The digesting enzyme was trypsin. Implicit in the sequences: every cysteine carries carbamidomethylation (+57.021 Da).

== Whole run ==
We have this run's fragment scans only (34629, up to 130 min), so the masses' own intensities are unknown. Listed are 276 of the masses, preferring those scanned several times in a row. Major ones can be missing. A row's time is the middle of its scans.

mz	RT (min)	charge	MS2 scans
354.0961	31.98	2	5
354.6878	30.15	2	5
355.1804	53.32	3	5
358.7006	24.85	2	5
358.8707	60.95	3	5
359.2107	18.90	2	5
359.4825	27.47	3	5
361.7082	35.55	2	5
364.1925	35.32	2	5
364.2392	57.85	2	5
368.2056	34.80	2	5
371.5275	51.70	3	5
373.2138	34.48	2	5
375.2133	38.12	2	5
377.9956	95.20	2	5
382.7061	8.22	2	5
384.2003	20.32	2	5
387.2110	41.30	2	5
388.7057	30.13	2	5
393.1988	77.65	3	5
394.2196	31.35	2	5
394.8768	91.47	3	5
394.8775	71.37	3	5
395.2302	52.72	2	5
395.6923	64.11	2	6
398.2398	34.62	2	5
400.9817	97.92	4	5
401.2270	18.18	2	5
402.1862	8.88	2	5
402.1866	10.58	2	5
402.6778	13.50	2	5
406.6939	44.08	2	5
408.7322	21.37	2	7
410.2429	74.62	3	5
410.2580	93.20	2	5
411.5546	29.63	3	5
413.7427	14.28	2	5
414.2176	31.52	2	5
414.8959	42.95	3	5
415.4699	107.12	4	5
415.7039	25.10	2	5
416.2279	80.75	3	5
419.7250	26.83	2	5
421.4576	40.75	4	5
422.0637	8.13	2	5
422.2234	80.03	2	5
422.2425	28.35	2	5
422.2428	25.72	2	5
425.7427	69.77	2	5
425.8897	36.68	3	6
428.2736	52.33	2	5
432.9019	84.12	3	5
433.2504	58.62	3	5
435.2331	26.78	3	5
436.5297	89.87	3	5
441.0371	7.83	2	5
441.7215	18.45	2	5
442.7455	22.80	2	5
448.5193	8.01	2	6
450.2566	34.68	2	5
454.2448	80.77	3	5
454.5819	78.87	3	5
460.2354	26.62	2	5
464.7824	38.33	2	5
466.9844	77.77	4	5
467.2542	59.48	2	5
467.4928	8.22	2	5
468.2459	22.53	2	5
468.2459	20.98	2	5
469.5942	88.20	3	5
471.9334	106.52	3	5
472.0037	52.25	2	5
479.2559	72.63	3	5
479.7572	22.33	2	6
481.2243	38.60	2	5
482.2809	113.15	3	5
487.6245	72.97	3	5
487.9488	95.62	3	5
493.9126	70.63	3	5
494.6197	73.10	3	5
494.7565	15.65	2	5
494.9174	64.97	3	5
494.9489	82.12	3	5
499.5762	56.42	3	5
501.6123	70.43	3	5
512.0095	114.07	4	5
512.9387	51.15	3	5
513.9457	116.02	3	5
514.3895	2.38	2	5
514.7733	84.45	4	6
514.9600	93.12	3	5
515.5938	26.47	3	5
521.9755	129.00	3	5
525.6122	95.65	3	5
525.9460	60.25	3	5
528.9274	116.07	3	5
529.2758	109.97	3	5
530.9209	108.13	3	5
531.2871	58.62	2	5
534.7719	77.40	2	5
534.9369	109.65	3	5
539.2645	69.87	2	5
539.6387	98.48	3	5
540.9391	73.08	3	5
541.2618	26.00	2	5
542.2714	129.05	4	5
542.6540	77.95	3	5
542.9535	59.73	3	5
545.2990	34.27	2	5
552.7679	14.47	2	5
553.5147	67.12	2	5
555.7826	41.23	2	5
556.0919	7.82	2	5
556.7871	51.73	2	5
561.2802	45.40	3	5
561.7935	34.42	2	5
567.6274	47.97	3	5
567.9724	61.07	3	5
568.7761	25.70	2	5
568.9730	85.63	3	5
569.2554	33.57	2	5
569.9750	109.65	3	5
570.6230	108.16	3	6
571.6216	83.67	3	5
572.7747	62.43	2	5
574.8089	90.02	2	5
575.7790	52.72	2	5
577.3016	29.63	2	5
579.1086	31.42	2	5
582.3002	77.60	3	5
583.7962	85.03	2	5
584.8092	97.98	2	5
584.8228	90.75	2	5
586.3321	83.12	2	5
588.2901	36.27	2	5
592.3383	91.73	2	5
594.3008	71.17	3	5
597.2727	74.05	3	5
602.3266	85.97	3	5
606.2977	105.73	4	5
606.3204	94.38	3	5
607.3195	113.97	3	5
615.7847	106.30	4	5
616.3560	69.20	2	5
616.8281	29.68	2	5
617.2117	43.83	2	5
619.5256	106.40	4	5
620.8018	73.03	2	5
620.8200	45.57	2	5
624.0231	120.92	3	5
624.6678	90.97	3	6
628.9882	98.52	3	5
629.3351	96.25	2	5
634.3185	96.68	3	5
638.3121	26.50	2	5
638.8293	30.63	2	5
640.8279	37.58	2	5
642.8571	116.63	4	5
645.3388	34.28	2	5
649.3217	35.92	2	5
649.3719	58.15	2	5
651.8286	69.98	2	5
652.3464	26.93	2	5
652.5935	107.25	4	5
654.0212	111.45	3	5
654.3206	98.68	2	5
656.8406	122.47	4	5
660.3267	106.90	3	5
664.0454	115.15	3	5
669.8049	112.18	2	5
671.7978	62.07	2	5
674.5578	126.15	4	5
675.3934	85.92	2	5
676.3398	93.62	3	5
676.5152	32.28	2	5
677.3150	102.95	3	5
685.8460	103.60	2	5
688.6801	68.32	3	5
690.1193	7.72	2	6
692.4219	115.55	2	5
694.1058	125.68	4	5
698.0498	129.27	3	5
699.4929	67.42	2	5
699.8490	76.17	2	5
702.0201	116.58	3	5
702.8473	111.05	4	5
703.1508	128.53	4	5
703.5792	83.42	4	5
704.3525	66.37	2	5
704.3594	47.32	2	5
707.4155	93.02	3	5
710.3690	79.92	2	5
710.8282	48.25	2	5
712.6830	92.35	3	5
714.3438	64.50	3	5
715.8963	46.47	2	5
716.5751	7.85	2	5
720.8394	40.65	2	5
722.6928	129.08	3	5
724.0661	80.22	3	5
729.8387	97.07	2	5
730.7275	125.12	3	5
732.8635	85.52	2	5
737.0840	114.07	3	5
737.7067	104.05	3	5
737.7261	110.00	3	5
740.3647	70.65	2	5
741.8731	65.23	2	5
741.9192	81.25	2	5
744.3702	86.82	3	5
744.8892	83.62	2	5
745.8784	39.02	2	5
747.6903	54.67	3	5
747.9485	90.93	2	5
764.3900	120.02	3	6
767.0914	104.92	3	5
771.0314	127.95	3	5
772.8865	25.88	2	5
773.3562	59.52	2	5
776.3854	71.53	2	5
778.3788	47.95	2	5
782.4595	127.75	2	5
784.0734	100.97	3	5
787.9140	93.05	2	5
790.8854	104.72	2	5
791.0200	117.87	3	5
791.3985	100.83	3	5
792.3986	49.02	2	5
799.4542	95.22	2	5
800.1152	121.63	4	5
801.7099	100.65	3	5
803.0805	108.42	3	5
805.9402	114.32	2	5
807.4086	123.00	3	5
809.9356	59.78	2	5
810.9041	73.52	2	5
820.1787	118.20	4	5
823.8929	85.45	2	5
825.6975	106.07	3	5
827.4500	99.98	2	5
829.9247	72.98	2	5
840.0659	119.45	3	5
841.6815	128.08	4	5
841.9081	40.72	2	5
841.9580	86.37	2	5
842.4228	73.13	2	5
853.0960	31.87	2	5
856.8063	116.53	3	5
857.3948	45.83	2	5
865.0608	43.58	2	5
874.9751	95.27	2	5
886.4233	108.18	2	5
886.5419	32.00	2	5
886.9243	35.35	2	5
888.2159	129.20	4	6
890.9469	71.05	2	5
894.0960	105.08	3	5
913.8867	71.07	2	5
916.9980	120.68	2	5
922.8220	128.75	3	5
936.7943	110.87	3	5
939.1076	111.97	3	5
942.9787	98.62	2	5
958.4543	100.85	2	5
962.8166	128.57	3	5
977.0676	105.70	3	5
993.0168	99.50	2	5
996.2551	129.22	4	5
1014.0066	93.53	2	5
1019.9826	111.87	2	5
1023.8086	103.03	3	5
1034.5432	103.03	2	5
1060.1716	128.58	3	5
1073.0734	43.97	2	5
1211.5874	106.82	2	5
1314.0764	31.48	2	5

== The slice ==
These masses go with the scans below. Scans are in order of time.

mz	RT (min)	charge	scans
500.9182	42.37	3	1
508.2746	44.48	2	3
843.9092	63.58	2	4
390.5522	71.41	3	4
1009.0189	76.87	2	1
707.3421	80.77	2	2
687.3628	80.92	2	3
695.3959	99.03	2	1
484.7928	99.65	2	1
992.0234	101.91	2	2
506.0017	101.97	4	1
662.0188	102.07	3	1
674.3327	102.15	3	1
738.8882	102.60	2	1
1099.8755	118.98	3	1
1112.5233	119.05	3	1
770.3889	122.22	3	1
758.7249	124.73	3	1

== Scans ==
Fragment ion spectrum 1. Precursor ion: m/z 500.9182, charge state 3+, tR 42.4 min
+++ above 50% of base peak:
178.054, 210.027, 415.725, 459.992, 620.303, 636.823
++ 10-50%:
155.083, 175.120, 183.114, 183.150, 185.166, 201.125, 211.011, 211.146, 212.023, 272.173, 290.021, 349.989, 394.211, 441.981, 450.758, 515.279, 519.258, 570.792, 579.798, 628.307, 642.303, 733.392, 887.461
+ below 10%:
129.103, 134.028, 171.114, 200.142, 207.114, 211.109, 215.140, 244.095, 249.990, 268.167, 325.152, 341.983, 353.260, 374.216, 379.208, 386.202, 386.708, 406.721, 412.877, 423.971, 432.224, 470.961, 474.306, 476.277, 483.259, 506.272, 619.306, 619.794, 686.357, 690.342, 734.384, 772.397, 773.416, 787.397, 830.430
Labelled peaks:
- 175.120: y(1) +R
- 374.216: y(3) +QA
- 394.211: y(6)^2 +RQE
- 450.758: y(7)^2 +I
- 515.279: y(8)^2 +E
- 579.798: y(9)^2 +E
- 636.823: y(10)^2 +N
- 686.357: y(11)^2 +V
- 628.307: b(10)^2
- 506.272: y(8)-18^2
- 570.792: y(9)-18^2
- 211.109: b(2)-18
- 325.152: b(3)-18
- 619.794: b(10)-17^2
- 201.125: a(2)
Rank 1: EVNEEIRQEQAR - 0.99

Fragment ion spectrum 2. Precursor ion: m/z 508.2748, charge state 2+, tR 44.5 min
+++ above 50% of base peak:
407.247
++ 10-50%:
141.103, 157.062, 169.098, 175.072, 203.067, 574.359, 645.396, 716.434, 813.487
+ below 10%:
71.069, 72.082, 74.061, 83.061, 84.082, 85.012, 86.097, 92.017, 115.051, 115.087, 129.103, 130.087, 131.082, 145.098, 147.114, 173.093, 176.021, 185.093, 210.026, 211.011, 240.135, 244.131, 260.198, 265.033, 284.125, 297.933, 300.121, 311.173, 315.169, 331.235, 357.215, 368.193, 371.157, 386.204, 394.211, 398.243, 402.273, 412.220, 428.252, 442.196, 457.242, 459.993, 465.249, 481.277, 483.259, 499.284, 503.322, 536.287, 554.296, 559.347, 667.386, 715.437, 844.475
Labelled peaks:
- 147.114: y(1) +K
- 260.198: y(2) +L
- 331.235: y(3) +A
- 402.273: y(4) +A
- 503.322: y(5) +T
- 574.359: y(6) +A
- 645.396: y(7) +A
- 716.434: y(8) +A
- 813.487: y(9) +P
- 407.247: y(9)^2
- 203.067: b(2) +SD
- 300.121: b(3) +P
- 371.157: b(4) +A
- 442.196: b(5) +A
- 129.103: y(1)-18
- 130.087: y(1)-17
- 398.243: y(9)-18^2
- 175.072: a(2)
- 141.103: int(PA-28)
- 145.098: int(AT-28)
- 169.098: int(PA)
- 173.093: int(AT)
- 240.135: int(PAA)
- 244.131: int(AAT)
- 284.125: int(DPA)
- 311.173: int(PAAA)
- 315.169: int(AAAT)
- 357.215: int(TAAL)
- 412.220: int(PAAAT)
- 483.259: int(PAAATA)
- 74.061: Imm-T
- 84.082: Imm-K-17
- 86.097: Imm-L/I
Rank 1: SDPAAATAALK - 0.99

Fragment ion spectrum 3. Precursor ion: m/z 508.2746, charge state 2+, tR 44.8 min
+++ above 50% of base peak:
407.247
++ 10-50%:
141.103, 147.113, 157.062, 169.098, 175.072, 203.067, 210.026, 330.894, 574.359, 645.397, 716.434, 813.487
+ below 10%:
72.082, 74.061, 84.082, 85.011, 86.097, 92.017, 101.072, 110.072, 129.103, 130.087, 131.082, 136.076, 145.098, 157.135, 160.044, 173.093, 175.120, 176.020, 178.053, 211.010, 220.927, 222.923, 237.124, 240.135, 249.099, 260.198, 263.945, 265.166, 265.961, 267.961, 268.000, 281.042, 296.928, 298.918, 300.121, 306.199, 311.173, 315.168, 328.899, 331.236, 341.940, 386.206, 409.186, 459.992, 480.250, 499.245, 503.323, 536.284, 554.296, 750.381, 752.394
The same precursor as scan 2 and at about the same time. Shared peaks include that scan's y(2), y(3), y(5), y(6), y(7), y(8), y(9) and y(9)^2.
Labelled peaks:
- 147.113: y(1) +K
- 260.198: y(2) +L
- 331.236: y(3) +A
- 503.323: y(5) +TA
- 574.359: y(6) +A
- 645.397: y(7) +A
- 716.434: y(8) +A
- 813.487: y(9) +P
- 407.247: y(9)^2
- 203.067: b(2) +SD
- 300.121: b(3) +P
- 129.103: y(1)-18
- 130.087: y(1)-17
- 175.072: a(2)
- 141.103: int(PA-28)
- 145.098: int(AT-28)
- 169.098: int(PA)
- 173.093: int(AT)
- 240.135: int(PAA)
- 311.173: int(PAAA)
- 315.168: int(AAAT)
- 74.061: Imm-T
- 84.082: Imm-K-17
- 86.097: Imm-L/I
Rank 1: SDPAAATAALK - 0.99

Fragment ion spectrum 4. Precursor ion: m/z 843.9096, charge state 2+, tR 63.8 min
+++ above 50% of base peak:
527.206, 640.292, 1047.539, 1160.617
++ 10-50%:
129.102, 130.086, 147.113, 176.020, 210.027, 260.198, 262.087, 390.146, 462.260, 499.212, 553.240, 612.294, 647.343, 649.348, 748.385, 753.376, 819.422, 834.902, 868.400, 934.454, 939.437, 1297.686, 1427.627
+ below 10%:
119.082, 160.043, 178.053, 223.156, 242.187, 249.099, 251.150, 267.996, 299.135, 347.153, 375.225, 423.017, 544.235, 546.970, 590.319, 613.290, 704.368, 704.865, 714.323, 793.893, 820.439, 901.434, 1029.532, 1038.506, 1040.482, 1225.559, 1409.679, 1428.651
Labelled peaks:
- 147.113: y(1) +K
- 260.198: y(2) +L
- 375.225: y(3) +D
- 462.260: y(4) +S
- 590.319: y(5) +Q
- 647.343: y(6) +G
- 748.385: y(7) +T
- 819.422: y(8) +A
- 934.454: y(9) +D
- 1047.539: y(10) +L
- 1160.617: y(11) +I
- 1297.686: y(12) +H
- 649.348: y(12)^2
- 262.087: b(2) +TC
- 390.146: b(3) +Q
- 527.206: b(4) +H
- 640.292: b(5) +I
- 753.376: b(6) +L
- 868.400: b(7) +D
- 939.437: b(8) +A
- 1040.482: b(9) +T
- 1225.559: b(11) +GQ
- 613.290: b(11)^2
- 1427.627: b(13) +SD
- 714.323: b(13)^2
- 129.102: y(1)-18
- 130.086: y(1)-17
- 242.187: y(2)-18
- 1029.532: y(10)-18
- 704.368: y(13)-18^2
- 704.865: y(13)-17^2
- 499.212: a(4)
- 612.294: a(5)
- 834.902: precursor-18^2
- 223.156: int(HI-28)
- 251.150: int(HI)
Rank 1: TCQHILDATGQSDLK - 0.99

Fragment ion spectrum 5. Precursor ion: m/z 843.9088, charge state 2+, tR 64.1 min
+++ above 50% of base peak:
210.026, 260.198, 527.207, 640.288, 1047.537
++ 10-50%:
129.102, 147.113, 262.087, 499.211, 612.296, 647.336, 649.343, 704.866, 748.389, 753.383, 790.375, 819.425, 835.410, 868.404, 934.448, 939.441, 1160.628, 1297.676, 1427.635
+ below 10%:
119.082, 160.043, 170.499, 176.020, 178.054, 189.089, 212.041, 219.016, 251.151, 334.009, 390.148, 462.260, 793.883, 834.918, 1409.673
Same precursor as scan 4 and at about the same time. The peaks in common include that scan's y(6), y(7), y(8), y(9), y(10), y(11), y(12) and y(12)^2.
Labelled peaks:
- 147.113: y(1) +K
- 260.198: y(2) +L
- 462.260: y(4) +SD
- 647.336: y(6) +GQ
- 748.389: y(7) +T
- 819.425: y(8) +A
- 934.448: y(9) +D
- 1047.537: y(10) +L
- 1160.628: y(11) +I
- 1297.676: y(12) +H
- 649.343: y(12)^2
- 262.087: b(2) +TC
- 390.148: b(3) +Q
- 527.207: b(4) +H
- 640.288: b(5) +I
- 753.383: b(6) +L
- 868.404: b(7) +D
- 939.441: b(8) +A
- 1427.635: b(13)
- 129.102: y(1)-18
- 704.866: y(13)-17^2
- 499.211: a(4)
- 612.296: a(5)
- 834.918: precursor-18^2
- 835.410: precursor-17^2
- 251.151: int(HI)
Rank 1: TCQHILDATGQSDLK - 0.99

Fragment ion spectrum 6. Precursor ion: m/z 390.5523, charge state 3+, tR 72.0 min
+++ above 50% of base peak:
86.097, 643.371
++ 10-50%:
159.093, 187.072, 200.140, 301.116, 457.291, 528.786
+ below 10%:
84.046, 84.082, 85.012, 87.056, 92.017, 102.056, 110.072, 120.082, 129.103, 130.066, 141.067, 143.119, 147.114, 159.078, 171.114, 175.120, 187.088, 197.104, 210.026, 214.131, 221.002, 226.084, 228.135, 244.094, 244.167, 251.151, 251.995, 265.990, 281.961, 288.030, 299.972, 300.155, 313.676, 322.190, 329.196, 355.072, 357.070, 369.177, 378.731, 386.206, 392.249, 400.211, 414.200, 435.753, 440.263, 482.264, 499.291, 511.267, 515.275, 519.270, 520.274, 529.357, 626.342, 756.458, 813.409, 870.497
Labelled peaks:
- 147.114: y(1) +K
- 244.167: y(2) +P
- 457.291: y(4) +GR
- 643.371: y(5) +W
- 322.190: y(5)^2
- 756.458: y(6) +I
- 378.731: y(6)^2
- 870.497: y(7) +N
- 435.753: y(7)^2
- 528.786: y(9)^2 +GE
- 171.114: b(2) +LG
- 300.155: b(3) +E
- 414.200: b(4) +N
- 129.103: y(1)-18
- 440.263: y(4)-17
- 626.342: y(5)-17
- 313.676: y(5)-17^2
- 520.274: y(9)-17^2
- 143.119: a(2)
- 386.206: a(4)
- 159.078: int(GE-28)
- 187.072: int(GE)
- 200.140: int(NI-28)
- 214.131: int(GR)
- 226.084: int(EN-18)
- 228.135: int(NI)
- 244.094: int(EN)
- 301.116: int(GEN)
- 400.211: int(WGR)
- 84.046: Imm-E-18
- 84.082: Imm-K-17
- 86.097: Imm-L/I
- 87.056: Imm-N
- 102.056: Imm-E
- 159.093: Imm-W
Rank 1: LGENIWGRPK - 0.99

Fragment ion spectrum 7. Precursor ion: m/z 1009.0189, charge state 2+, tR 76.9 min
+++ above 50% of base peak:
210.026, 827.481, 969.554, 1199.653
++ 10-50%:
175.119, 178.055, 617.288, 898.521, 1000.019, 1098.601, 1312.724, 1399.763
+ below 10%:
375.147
Labelled peaks: none
Rank 1: not identified

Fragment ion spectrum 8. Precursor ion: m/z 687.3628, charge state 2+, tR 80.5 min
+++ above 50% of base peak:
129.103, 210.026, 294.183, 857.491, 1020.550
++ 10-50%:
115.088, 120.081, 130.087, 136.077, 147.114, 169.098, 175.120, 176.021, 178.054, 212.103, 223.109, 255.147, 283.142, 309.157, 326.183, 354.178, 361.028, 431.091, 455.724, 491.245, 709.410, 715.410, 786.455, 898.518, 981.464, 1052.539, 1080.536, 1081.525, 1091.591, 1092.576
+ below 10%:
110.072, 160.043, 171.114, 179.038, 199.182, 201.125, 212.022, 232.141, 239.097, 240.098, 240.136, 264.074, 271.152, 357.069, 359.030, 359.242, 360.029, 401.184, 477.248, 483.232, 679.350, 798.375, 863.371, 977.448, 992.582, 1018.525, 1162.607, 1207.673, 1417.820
Labelled peaks:
- 175.120: y(1) +R
- 359.242: y(3) +AI
- 715.410: y(6) +NIE
- 786.455: y(7) +A
- 857.491: y(8) +A
- 1020.550: y(9) +Y
- 1091.591: y(10) +A
- 1162.607: y(11) +A
- 212.103: b(3) +GGP
- 283.142: b(4) +A
- 354.178: b(5) +A
- 255.147: a(4)
- 326.183: a(5)
- 240.136: int(PAA)
- 136.077: Imm-Y
Rank 1: GGPAAYAANIEAIR - 0.99

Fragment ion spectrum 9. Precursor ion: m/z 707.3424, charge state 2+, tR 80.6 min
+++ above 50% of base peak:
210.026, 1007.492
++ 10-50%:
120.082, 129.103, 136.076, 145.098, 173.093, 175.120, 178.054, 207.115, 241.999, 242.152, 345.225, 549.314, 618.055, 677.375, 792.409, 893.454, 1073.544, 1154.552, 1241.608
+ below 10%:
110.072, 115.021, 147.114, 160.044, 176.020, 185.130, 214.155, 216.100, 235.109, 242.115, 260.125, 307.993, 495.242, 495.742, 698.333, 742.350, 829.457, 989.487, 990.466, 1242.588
Labelled peaks:
- 175.120: y(1) +R
- 345.225: y(3) +GL
- 549.314: y(5) +GF
- 677.375: y(6) +Q
- 792.409: y(7) +D
- 893.454: y(8) +T
- 1007.492: y(9) +N
- 1154.552: y(10) +F
- 1241.608: y(11) +S
- 173.093: b(2) +TA
- 260.125: b(3) +S
- 989.487: y(9)-18
- 990.466: y(9)-17
- 495.242: y(9)-18^2
- 495.742: y(9)-17^2
- 242.115: b(3)-18
- 145.098: a(2)
- 698.333: precursor-18^2
- 207.115: int(SF-28)
- 216.100: int(NT)
- 235.109: int(SF)
- 120.082: Imm-F
Rank 1: TASFNTDQGFGLR - 0.99

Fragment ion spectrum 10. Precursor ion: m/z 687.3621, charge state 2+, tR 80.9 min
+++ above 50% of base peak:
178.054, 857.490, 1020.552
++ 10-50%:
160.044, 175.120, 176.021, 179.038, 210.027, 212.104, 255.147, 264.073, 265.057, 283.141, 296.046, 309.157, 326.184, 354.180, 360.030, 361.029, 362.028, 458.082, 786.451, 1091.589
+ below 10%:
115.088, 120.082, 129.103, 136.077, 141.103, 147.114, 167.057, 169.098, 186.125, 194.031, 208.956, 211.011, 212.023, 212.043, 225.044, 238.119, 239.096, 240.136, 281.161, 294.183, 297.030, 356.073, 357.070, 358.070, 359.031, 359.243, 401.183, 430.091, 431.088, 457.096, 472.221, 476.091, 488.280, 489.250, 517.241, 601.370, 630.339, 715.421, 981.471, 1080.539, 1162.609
The same precursor as scan 8 and at about the same time. Shared peaks include that scan's b(5), y(1), y(3), y(6), y(7), y(8), y(9) and y(10).
Labelled peaks:
- 175.120: y(1) +R
- 359.243: y(3) +AI
- 488.280: y(4) +E
- 601.370: y(5) +I
- 715.421: y(6) +N
- 786.451: y(7) +A
- 857.490: y(8) +A
- 1020.552: y(9) +Y
- 1091.589: y(10) +A
- 630.339: y(12)^2 +PA
- 212.104: b(3) +GGP
- 283.141: b(4) +A
- 354.180: b(5) +A
- 517.241: b(6) +Y
- 255.147: a(4)
- 326.184: a(5)
- 489.250: a(6)
- 240.136: int(PAA)
- 136.077: Imm-Y
Rank 1: GGPAAYAANIEAIR - 0.99

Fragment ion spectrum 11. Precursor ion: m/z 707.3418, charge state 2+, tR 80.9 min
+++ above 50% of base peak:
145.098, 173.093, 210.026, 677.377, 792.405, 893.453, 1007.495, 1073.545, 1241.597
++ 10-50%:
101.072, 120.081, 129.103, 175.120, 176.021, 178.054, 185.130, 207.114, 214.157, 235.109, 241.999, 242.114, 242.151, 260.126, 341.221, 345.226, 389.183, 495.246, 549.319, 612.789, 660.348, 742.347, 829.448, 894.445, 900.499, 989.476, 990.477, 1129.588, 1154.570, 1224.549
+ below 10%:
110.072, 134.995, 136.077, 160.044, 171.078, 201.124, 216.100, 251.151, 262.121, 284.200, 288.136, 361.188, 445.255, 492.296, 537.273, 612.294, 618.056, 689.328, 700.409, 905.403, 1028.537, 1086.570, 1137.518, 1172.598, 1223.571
Same precursor as scan 9 and at about the same time. The peaks in common include that scan's y(3), y(5), y(6), y(7), y(8), y(9), y(10) and y(11).
Labelled peaks:
- 175.120: y(1) +R
- 345.226: y(3) +GL
- 492.296: y(4) +F
- 549.319: y(5) +G
- 677.377: y(6) +Q
- 792.405: y(7) +D
- 893.453: y(8) +T
- 1007.495: y(9) +N
- 1154.570: y(10) +F
- 1241.597: y(11) +S
- 173.093: b(2) +TA
- 260.126: b(3) +S
- 660.348: y(6)-17
- 990.477: y(9)-17
- 495.246: y(9)-18^2
- 612.294: y(11)-18^2
- 612.789: y(11)-17^2
- 242.114: b(3)-18
- 389.183: b(4)-18
- 145.098: a(2)
- 207.114: int(SF-28)
- 216.100: int(NT)
- 235.109: int(SF)
- 262.121: int(FN)
- 101.072: Imm-Q
- 120.081: Imm-F
Rank 1: TASFNTDQGFGLR - 0.99

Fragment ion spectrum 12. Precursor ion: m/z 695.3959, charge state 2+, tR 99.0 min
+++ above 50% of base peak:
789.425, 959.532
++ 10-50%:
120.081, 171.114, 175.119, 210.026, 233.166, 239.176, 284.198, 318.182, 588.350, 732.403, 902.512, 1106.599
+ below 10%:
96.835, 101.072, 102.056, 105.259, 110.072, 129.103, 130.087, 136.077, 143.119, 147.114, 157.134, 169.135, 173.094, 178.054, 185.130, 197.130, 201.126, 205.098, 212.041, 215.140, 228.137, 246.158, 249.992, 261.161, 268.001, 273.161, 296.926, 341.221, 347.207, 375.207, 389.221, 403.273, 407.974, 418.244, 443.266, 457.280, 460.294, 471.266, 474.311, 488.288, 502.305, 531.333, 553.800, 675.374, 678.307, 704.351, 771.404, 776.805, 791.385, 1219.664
Labelled peaks:
- 175.119: y(1) +R
- 246.158: y(2) +A
- 347.207: y(3) +T
- 418.244: y(4) +A
- 531.333: y(5) +I
- 588.350: y(6) +G
- 675.374: y(7) +S
- 732.403: y(8) +G
- 789.425: y(9) +G
- 902.512: y(10) +L
- 959.532: y(11) +G
- 1106.599: y(12) +F
- 553.800: y(12)^2
- 171.114: b(2) +VA
- 284.198: b(3) +L
- 488.288: b(5) +FG
- 771.404: y(9)-18
- 471.266: y(11)-18^2
- 143.119: a(2)
- 460.294: a(5)
- 157.134: int(AL-28)
- 173.094: int(AT)
- 185.130: int(AL)
- 205.098: int(FG)
- 228.137: int(GLG)
- 233.166: int(LF-28)
- 261.161: int(LF)
- 318.182: int(LFG)
- 375.207: int(FGLG)
- 389.221: int(ALFG)
- 120.081: Imm-F
Rank 1: VALFGLGGSGIATAR - 0.99

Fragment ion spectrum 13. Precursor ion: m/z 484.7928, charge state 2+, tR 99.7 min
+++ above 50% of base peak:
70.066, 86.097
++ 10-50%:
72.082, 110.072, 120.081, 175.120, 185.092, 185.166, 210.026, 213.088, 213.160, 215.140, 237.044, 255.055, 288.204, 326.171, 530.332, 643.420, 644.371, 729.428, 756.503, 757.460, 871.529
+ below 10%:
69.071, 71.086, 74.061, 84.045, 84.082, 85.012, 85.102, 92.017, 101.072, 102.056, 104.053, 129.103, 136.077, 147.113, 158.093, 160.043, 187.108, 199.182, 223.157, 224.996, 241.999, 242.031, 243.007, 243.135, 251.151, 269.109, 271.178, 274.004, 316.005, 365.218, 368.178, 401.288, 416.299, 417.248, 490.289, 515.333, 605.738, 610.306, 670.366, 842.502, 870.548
Labelled peaks:
- 175.120: y(1) +R
- 288.204: y(2) +L
- 417.248: y(3) +E
- 530.332: y(4) +L
- 643.420: y(5) +L
- 756.503: y(6) +L
- 871.529: y(7) +D
- 213.088: b(2) +PD
- 326.171: b(3) +L
- 158.093: y(1)-17
- 271.178: y(2)-17
- 185.092: a(2)
- 215.140: int(LE-28)
- 243.135: int(LE)
- 70.066: Imm-P
- 84.045: Imm-E-18
- 86.097: Imm-L/I
- 102.056: Imm-E
Rank 1: PDLLLELR - 0.90 or PDLLIELR - 0.10
Likely also present: VLLENLLR/2 at m/z 485.31, with b(2) 213.160, y(3) 401.288, y(4) 515.333, y(5) 644.371, y(6) 757.460, y(7) 870.548

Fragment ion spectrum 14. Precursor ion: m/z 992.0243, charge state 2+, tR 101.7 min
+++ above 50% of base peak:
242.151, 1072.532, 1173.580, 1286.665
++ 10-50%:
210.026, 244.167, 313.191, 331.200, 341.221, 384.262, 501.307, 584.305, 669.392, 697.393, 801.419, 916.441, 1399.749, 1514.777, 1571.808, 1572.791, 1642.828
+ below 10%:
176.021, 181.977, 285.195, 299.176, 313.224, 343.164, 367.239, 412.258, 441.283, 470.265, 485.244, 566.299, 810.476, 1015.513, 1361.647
Labelled peaks:
- 244.167: y(2) +PK
- 331.200: y(3) +S
- 501.307: y(5) +VA
- 801.419: y(8) +GQD
- 916.441: y(9) +D
- 1015.513: y(10) +V
- 1072.532: y(11) +G
- 1173.580: y(12) +T
- 1286.665: y(13) +I
- 1399.749: y(14) +I
- 1514.777: y(15) +D
- 1571.808: y(16) +G
- 1642.828: y(17) +A
- 242.151: b(3) +AGI
- 341.221: b(4) +V
- 412.258: b(5) +A
- 584.305: b(7) +GD
- 697.393: b(8) +I
- 810.476: b(9) +I
- 313.191: y(3)-18
- 566.299: b(7)-18
- 313.224: a(4)
- 384.262: a(5)
- 669.392: a(8)
- 343.164: int(QDV)
Rank 1: AGIVAGDIITGVDGQDVASPK - 0.99

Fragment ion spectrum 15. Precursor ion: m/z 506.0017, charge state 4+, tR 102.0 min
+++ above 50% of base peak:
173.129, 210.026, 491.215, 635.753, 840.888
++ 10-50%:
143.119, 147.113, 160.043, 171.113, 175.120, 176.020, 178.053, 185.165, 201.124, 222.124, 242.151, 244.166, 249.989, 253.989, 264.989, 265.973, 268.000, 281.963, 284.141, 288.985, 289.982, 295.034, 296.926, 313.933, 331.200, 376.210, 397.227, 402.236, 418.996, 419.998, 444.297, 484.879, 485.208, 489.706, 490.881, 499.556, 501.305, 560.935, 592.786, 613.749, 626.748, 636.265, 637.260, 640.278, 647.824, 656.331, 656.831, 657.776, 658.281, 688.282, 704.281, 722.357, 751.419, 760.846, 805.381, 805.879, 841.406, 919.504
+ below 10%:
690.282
Labelled peaks:
- 147.113: y(1) +K
- 244.166: y(2) +P
- 331.200: y(3) +S
- 402.236: y(4) +A
- 501.305: y(5) +V
- 805.381: y(16)^2
- 840.888: y(17)^2 +A
- 242.151: b(3) +AGI
Rank 1: AGIVAGDIITGVDGQDVASPK with a calcium ion in place of two protons (+37.947 Da); the site is not settled - 0.40

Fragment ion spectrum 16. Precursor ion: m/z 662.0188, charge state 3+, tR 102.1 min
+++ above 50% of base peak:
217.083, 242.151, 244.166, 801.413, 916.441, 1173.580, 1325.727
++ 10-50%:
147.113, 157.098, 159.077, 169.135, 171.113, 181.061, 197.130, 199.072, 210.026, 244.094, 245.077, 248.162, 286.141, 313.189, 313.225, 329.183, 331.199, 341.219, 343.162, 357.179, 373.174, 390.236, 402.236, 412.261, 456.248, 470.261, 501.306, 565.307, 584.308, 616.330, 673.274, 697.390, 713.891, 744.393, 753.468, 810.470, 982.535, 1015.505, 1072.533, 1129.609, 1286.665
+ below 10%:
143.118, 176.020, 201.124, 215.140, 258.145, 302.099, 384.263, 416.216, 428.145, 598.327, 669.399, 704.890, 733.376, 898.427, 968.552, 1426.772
Labelled peaks:
- 147.113: y(1) +K
- 244.166: y(2) +P
- 331.199: y(3) +S
- 402.236: y(4) +A
- 501.306: y(5) +V
- 616.330: y(6) +D
- 744.393: y(7) +Q
- 801.413: y(8) +G
- 916.441: y(9) +D
- 1015.505: y(10) +V
- 1072.533: y(11) +G
- 1173.580: y(12) +T
- 1286.665: y(13) +I
- 242.151: b(3) +AGI
- 341.219: b(4) +V
- 412.261: b(5) +A
- 584.308: b(7) +GD
- 697.390: b(8) +I
- 810.470: b(9) +I
- 968.552: b(11) +TG
- 313.189: y(3)-18
- 157.098: y(3)-18^2
- 598.327: y(6)-18
- 898.427: y(9)-18
- 313.225: a(4)
- 384.263: a(5)
- 669.399: a(8)
- 143.118: int(GI-28)
- 159.077: int(TG)
- 171.113: int(GI)
- 197.130: int(IT-18)
- 215.140: int(IT)
- 244.094: int(QD)
- 258.145: int(TGV)
- 286.141: int(GDI)
- 343.162: int(QDV)
- 357.179: int(AGDI)
- 373.174: int(TGVD)
Rank 1: AGIVAGDIITGVDGQDVASPK as its M+1 isotope - 0.99

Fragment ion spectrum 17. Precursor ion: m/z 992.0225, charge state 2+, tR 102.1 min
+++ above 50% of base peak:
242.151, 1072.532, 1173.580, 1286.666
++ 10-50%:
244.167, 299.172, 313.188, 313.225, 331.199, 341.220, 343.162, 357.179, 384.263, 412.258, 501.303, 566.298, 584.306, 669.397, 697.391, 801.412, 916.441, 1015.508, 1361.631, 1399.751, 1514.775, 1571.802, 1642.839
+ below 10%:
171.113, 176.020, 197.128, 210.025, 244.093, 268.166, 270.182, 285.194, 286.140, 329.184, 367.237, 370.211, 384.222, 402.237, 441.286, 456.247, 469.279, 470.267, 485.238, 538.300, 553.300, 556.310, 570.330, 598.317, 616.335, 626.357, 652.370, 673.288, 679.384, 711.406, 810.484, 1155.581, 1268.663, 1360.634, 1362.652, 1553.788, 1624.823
The same precursor as scan 14 and at about the same time. Shared peaks include scan 14's y(10), y(11), y(12), y(13), y(14), y(15), y(16) and y(17).
Labelled peaks:
- 244.167: y(2) +PK
- 331.199: y(3) +S
- 402.237: y(4) +A
- 501.303: y(5) +V
- 616.335: y(6) +D
- 801.412: y(8) +GQ
- 916.441: y(9) +D
- 1015.508: y(10) +V
- 1072.532: y(11) +G
- 1173.580: y(12) +T
- 1286.666: y(13) +I
- 1399.751: y(14) +I
- 1514.775: y(15) +D
- 1571.802: y(16) +G
- 1642.839: y(17) +A
- 242.151: b(3) +AGI
- 341.220: b(4) +V
- 412.258: b(5) +A
- 469.279: b(6) +G
- 584.306: b(7) +D
- 697.391: b(8) +I
- 810.484: b(9) +I
- 313.188: y(3)-18
- 384.222: y(4)-18
- 598.317: y(6)-18
- 1268.663: y(13)-18
- 1553.788: y(16)-18
- 1624.823: y(17)-18
- 566.298: b(7)-18
- 679.384: b(8)-18
- 313.225: a(4)
- 384.263: a(5)
- 441.286: a(6)
- 556.310: a(7)
- 669.397: a(8)
- 171.113: int(GI)
- 244.093: int(QD)
- 270.182: int(GIV)
- 286.140: int(GDI)
- 343.162: int(QDV)
- 357.179: int(AGDI)
Rank 1: AGIVAGDIITGVDGQDVASPK - 0.99

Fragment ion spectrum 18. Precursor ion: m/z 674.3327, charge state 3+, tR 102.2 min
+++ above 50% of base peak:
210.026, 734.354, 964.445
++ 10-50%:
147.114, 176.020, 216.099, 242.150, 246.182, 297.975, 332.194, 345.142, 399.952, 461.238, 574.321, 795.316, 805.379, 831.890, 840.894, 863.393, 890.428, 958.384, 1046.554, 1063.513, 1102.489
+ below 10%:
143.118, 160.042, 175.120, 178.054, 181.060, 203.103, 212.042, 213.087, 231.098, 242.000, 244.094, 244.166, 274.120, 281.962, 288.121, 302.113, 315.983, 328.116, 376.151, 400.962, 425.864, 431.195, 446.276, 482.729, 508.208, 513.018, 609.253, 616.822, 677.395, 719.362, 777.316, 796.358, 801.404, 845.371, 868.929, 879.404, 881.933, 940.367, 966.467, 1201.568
Labelled peaks:
- 147.114: y(1) +K
- 244.166: y(2) +P
- 801.404: y(8)
- 719.362: y(14)^2
- 805.379: y(16)^2 +GD
- 840.894: y(17)^2 +A
- 890.428: y(18)^2 +V
- 242.150: b(3) +AGI
- 796.358: y(16)-18^2
- 831.890: y(17)-18^2
- 966.467: y(20)-18^2
Rank 1: AGIVAGDIITGVDGQDVASPK with a calcium ion in place of two protons (+37.947 Da); the site is not settled - 0.35

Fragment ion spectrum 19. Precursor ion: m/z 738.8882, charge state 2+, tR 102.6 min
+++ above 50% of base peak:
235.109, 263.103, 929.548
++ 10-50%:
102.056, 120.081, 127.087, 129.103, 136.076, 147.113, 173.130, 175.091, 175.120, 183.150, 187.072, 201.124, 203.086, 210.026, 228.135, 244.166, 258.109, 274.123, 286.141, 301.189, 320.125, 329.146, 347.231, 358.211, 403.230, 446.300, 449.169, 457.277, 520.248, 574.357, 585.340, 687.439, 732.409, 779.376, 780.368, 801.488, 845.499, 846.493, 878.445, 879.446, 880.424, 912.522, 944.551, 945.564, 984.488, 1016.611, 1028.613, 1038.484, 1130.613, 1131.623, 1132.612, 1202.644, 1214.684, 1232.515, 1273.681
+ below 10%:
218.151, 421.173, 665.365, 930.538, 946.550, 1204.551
Labelled peaks:
- 147.113: y(1) +K
- 347.231: y(3) +SL
- 446.300: y(4) +V
- 574.357: y(5) +Q
- 687.439: y(6) +L
- 801.488: y(7) +N
- 929.548: y(8) +Q
- 1028.613: y(9) +V
- 1214.684: y(11) +GE
- 263.103: b(2) +DF
- 320.125: b(3) +G
- 449.169: b(4) +E
- 129.103: y(1)-18
- 912.522: y(8)-17
- 235.109: a(2)
- 421.173: a(4)
- 286.141: int(GEV)
- 102.056: Imm-E
- 120.081: Imm-F
Rank 1: DFGEVQNLQVSLK - 0.99
Likely also present: AMAADAVLFGAVGGPK/2 at m/z 737.89, with b(2) 203.086, y(2) 244.166, b(3) 274.123, y(3) 301.189, y(4) 358.211, y(5) 457.277, y(7) 585.340, y(8) 732.409

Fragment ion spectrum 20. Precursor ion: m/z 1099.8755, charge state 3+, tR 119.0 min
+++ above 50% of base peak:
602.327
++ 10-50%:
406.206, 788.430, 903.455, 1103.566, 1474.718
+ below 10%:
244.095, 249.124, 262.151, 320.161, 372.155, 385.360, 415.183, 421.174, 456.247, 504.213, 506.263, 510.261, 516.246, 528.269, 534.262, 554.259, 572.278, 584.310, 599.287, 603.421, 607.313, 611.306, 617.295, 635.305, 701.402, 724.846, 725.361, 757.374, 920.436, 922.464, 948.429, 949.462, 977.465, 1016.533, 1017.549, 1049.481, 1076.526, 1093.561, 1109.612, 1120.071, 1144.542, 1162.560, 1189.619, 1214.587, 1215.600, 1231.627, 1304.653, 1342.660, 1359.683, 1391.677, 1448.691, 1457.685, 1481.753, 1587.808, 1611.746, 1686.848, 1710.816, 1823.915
Labelled peaks:
- 262.151: y(2) +SR
- 406.206: y(4) +GS
- 602.327: y(6) +PV
- 701.402: y(7) +V
- 788.430: y(8) +S
- 903.455: y(9) +D
- 1016.533: y(10) +I
- 1103.566: y(11) +S
- 1231.627: y(12) +Q
- 1359.683: y(13) +Q
- 1474.718: y(14) +D
- 1587.808: y(15) +I
- 1686.848: y(16) +V
- 249.124: b(2) +TF
- 421.174: b(4) +GD
- 534.262: b(5) +L
- 635.305: b(6) +T
- 948.429: b(9) +PSE
- 1049.481: b(10) +T
- 1162.560: b(11) +L
- 1391.677: b(13) +TQ
- 1448.691: b(14) +G
- 1611.746: b(15) +Y
- 1710.816: b(16) +V
- 1823.915: b(17) +I
- 584.310: y(6)-18
- 1214.587: y(12)-17
- 607.313: y(12)-18^2
- 1342.660: y(13)-17
- 1457.685: y(14)-17
- 516.246: b(5)-18
- 617.295: b(6)-18
- 1144.542: b(11)-18
- 506.263: a(5)
- 920.436: a(9)
- 244.095: int(DQ)
- 320.161: int(GYV)
- 372.155: int(DQQ)
- 415.183: int(TPSE)
- 456.247: int(VIDQ)
- 528.269: int(PSETL)
- 1215.600: y(12)-17 isotope
Rank 1: TFGDLTPSETLTQGYVIDQQSIDSVPVGSSR - 0.99

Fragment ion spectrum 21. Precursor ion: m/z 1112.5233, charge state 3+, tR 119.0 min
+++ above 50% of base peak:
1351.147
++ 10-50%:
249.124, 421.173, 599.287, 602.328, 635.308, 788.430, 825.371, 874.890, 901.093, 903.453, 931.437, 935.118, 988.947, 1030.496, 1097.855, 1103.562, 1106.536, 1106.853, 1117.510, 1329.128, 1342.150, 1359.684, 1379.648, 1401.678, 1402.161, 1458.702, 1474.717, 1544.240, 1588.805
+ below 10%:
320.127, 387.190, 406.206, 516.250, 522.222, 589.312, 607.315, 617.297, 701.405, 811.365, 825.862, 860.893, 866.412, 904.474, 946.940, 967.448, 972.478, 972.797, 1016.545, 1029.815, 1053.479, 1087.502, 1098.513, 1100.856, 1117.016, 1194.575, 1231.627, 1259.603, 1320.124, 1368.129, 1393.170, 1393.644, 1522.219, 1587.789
Labelled peaks: none
Rank 1: unassigned

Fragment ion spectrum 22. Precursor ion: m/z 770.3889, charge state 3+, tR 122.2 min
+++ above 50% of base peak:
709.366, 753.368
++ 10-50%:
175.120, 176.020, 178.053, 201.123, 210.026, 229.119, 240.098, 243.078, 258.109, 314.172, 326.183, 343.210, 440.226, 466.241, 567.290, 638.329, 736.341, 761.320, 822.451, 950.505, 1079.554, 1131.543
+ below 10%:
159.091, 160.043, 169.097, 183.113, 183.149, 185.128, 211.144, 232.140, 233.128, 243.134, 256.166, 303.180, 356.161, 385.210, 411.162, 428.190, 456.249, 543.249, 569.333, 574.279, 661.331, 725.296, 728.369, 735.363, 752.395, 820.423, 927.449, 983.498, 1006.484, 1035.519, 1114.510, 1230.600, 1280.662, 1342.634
Labelled peaks:
- 175.120: y(1) +R
- 232.140: y(2) +G
- 303.180: y(3) +A
- 466.241: y(4) +Y
- 567.290: y(5) +T
- 638.329: y(6) +A
- 709.366: y(7) +A
- 822.451: y(8) +I
- 950.505: y(9) +Q
- 1079.554: y(10) +E
- 256.166: b(3) +AAI
- 385.210: b(4) +E
- 456.249: b(5) +A
- 569.333: b(6) +L
- 927.449: b(9) +END
- 1131.543: b(11) +FG
- 1230.600: b(12) +V
- 1114.510: b(11)-17
- 1342.634: b(13)-17
- 185.128: int(AI)
- 201.123: int(VE-28)
- 229.119: int(VE)
- 240.098: int(EQ-18)
- 243.134: int(IE)
- 258.109: int(EQ)
- 314.172: int(AIE)
Rank 1: AAIEALENDFGVEQIAATYAGR - 0.99

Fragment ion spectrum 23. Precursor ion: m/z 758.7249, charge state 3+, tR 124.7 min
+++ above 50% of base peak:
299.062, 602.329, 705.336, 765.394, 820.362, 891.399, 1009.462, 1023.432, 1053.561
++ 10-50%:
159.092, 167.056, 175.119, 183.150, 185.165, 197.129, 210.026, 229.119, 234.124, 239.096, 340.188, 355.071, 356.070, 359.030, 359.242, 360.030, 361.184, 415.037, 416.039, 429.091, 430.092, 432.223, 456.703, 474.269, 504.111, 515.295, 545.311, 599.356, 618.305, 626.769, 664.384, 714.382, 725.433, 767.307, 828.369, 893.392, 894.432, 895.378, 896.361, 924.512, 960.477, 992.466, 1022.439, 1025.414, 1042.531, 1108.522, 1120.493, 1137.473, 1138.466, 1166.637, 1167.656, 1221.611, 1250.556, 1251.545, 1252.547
Labelled peaks:
- 175.119: y(1) +R
- 359.242: y(3) +AL
- 474.269: y(4) +D
- 545.311: y(5) +A
- 602.329: y(6) +G
- 765.394: y(7) +Y
- 894.432: y(8) +E
- 1009.462: y(9) +D
- 1108.522: y(10) +V
- 1221.611: y(11) +L
- 599.356: b(6)
- 714.382: b(7) +D
- 924.512: b(9) +PI
- 1053.561: b(10) +E
- 1166.637: b(11) +L
- 229.119: y(4)-17^2
- 340.188: int(PIE)
Rank 1: SKGNVIDPIELVDEYGADALR - 0.99
Likely also present: MGYMHFGAQLDMADSWAGER/3 at m/z 758.32, with y(3) 361.184, y(4) 432.223, y(5) 618.305, y(6) 705.336, b(6) 767.307, y(7) 820.362, y(8) 891.399, y(9) 1022.439, y(10) 1137.473, y(11) 1250.556

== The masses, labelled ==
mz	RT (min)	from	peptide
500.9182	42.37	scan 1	EVNEEIRQEQAR
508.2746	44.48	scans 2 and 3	SDPAAATAALK
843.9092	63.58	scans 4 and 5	TCQHILDATGQSDLK
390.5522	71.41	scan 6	LGENIWGRPK
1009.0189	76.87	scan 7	no label
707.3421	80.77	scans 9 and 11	TASFNTDQGFGLR
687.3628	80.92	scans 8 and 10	GGPAAYAANIEAIR
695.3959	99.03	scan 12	VALFGLGGSGIATAR
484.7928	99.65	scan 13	PDLLLELR
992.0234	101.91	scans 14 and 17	AGIVAGDIITGVDGQDVASPK
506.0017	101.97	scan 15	AGIVAGDIITGVDGQDVASPK with a calcium ion in place of two protons (+37.947 Da) (unlocalised) (only a guess)
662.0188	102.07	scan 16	AGIVAGDIITGVDGQDVASPK as its M+1 isotope
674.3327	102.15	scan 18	AGIVAGDIITGVDGQDVASPK, carrying a calcium ion in place of two protons (+37.947 Da) at an undetermined site (only a guess)
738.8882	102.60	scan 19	DFGEVQNLQVSLK
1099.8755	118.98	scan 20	TFGDLTPSETLTQGYVIDQQSIDSVPVGSSR
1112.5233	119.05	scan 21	no label
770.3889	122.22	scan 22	AAIEALENDFGVEQIAATYAGR
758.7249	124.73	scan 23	SKGNVIDPIELVDEYGADALR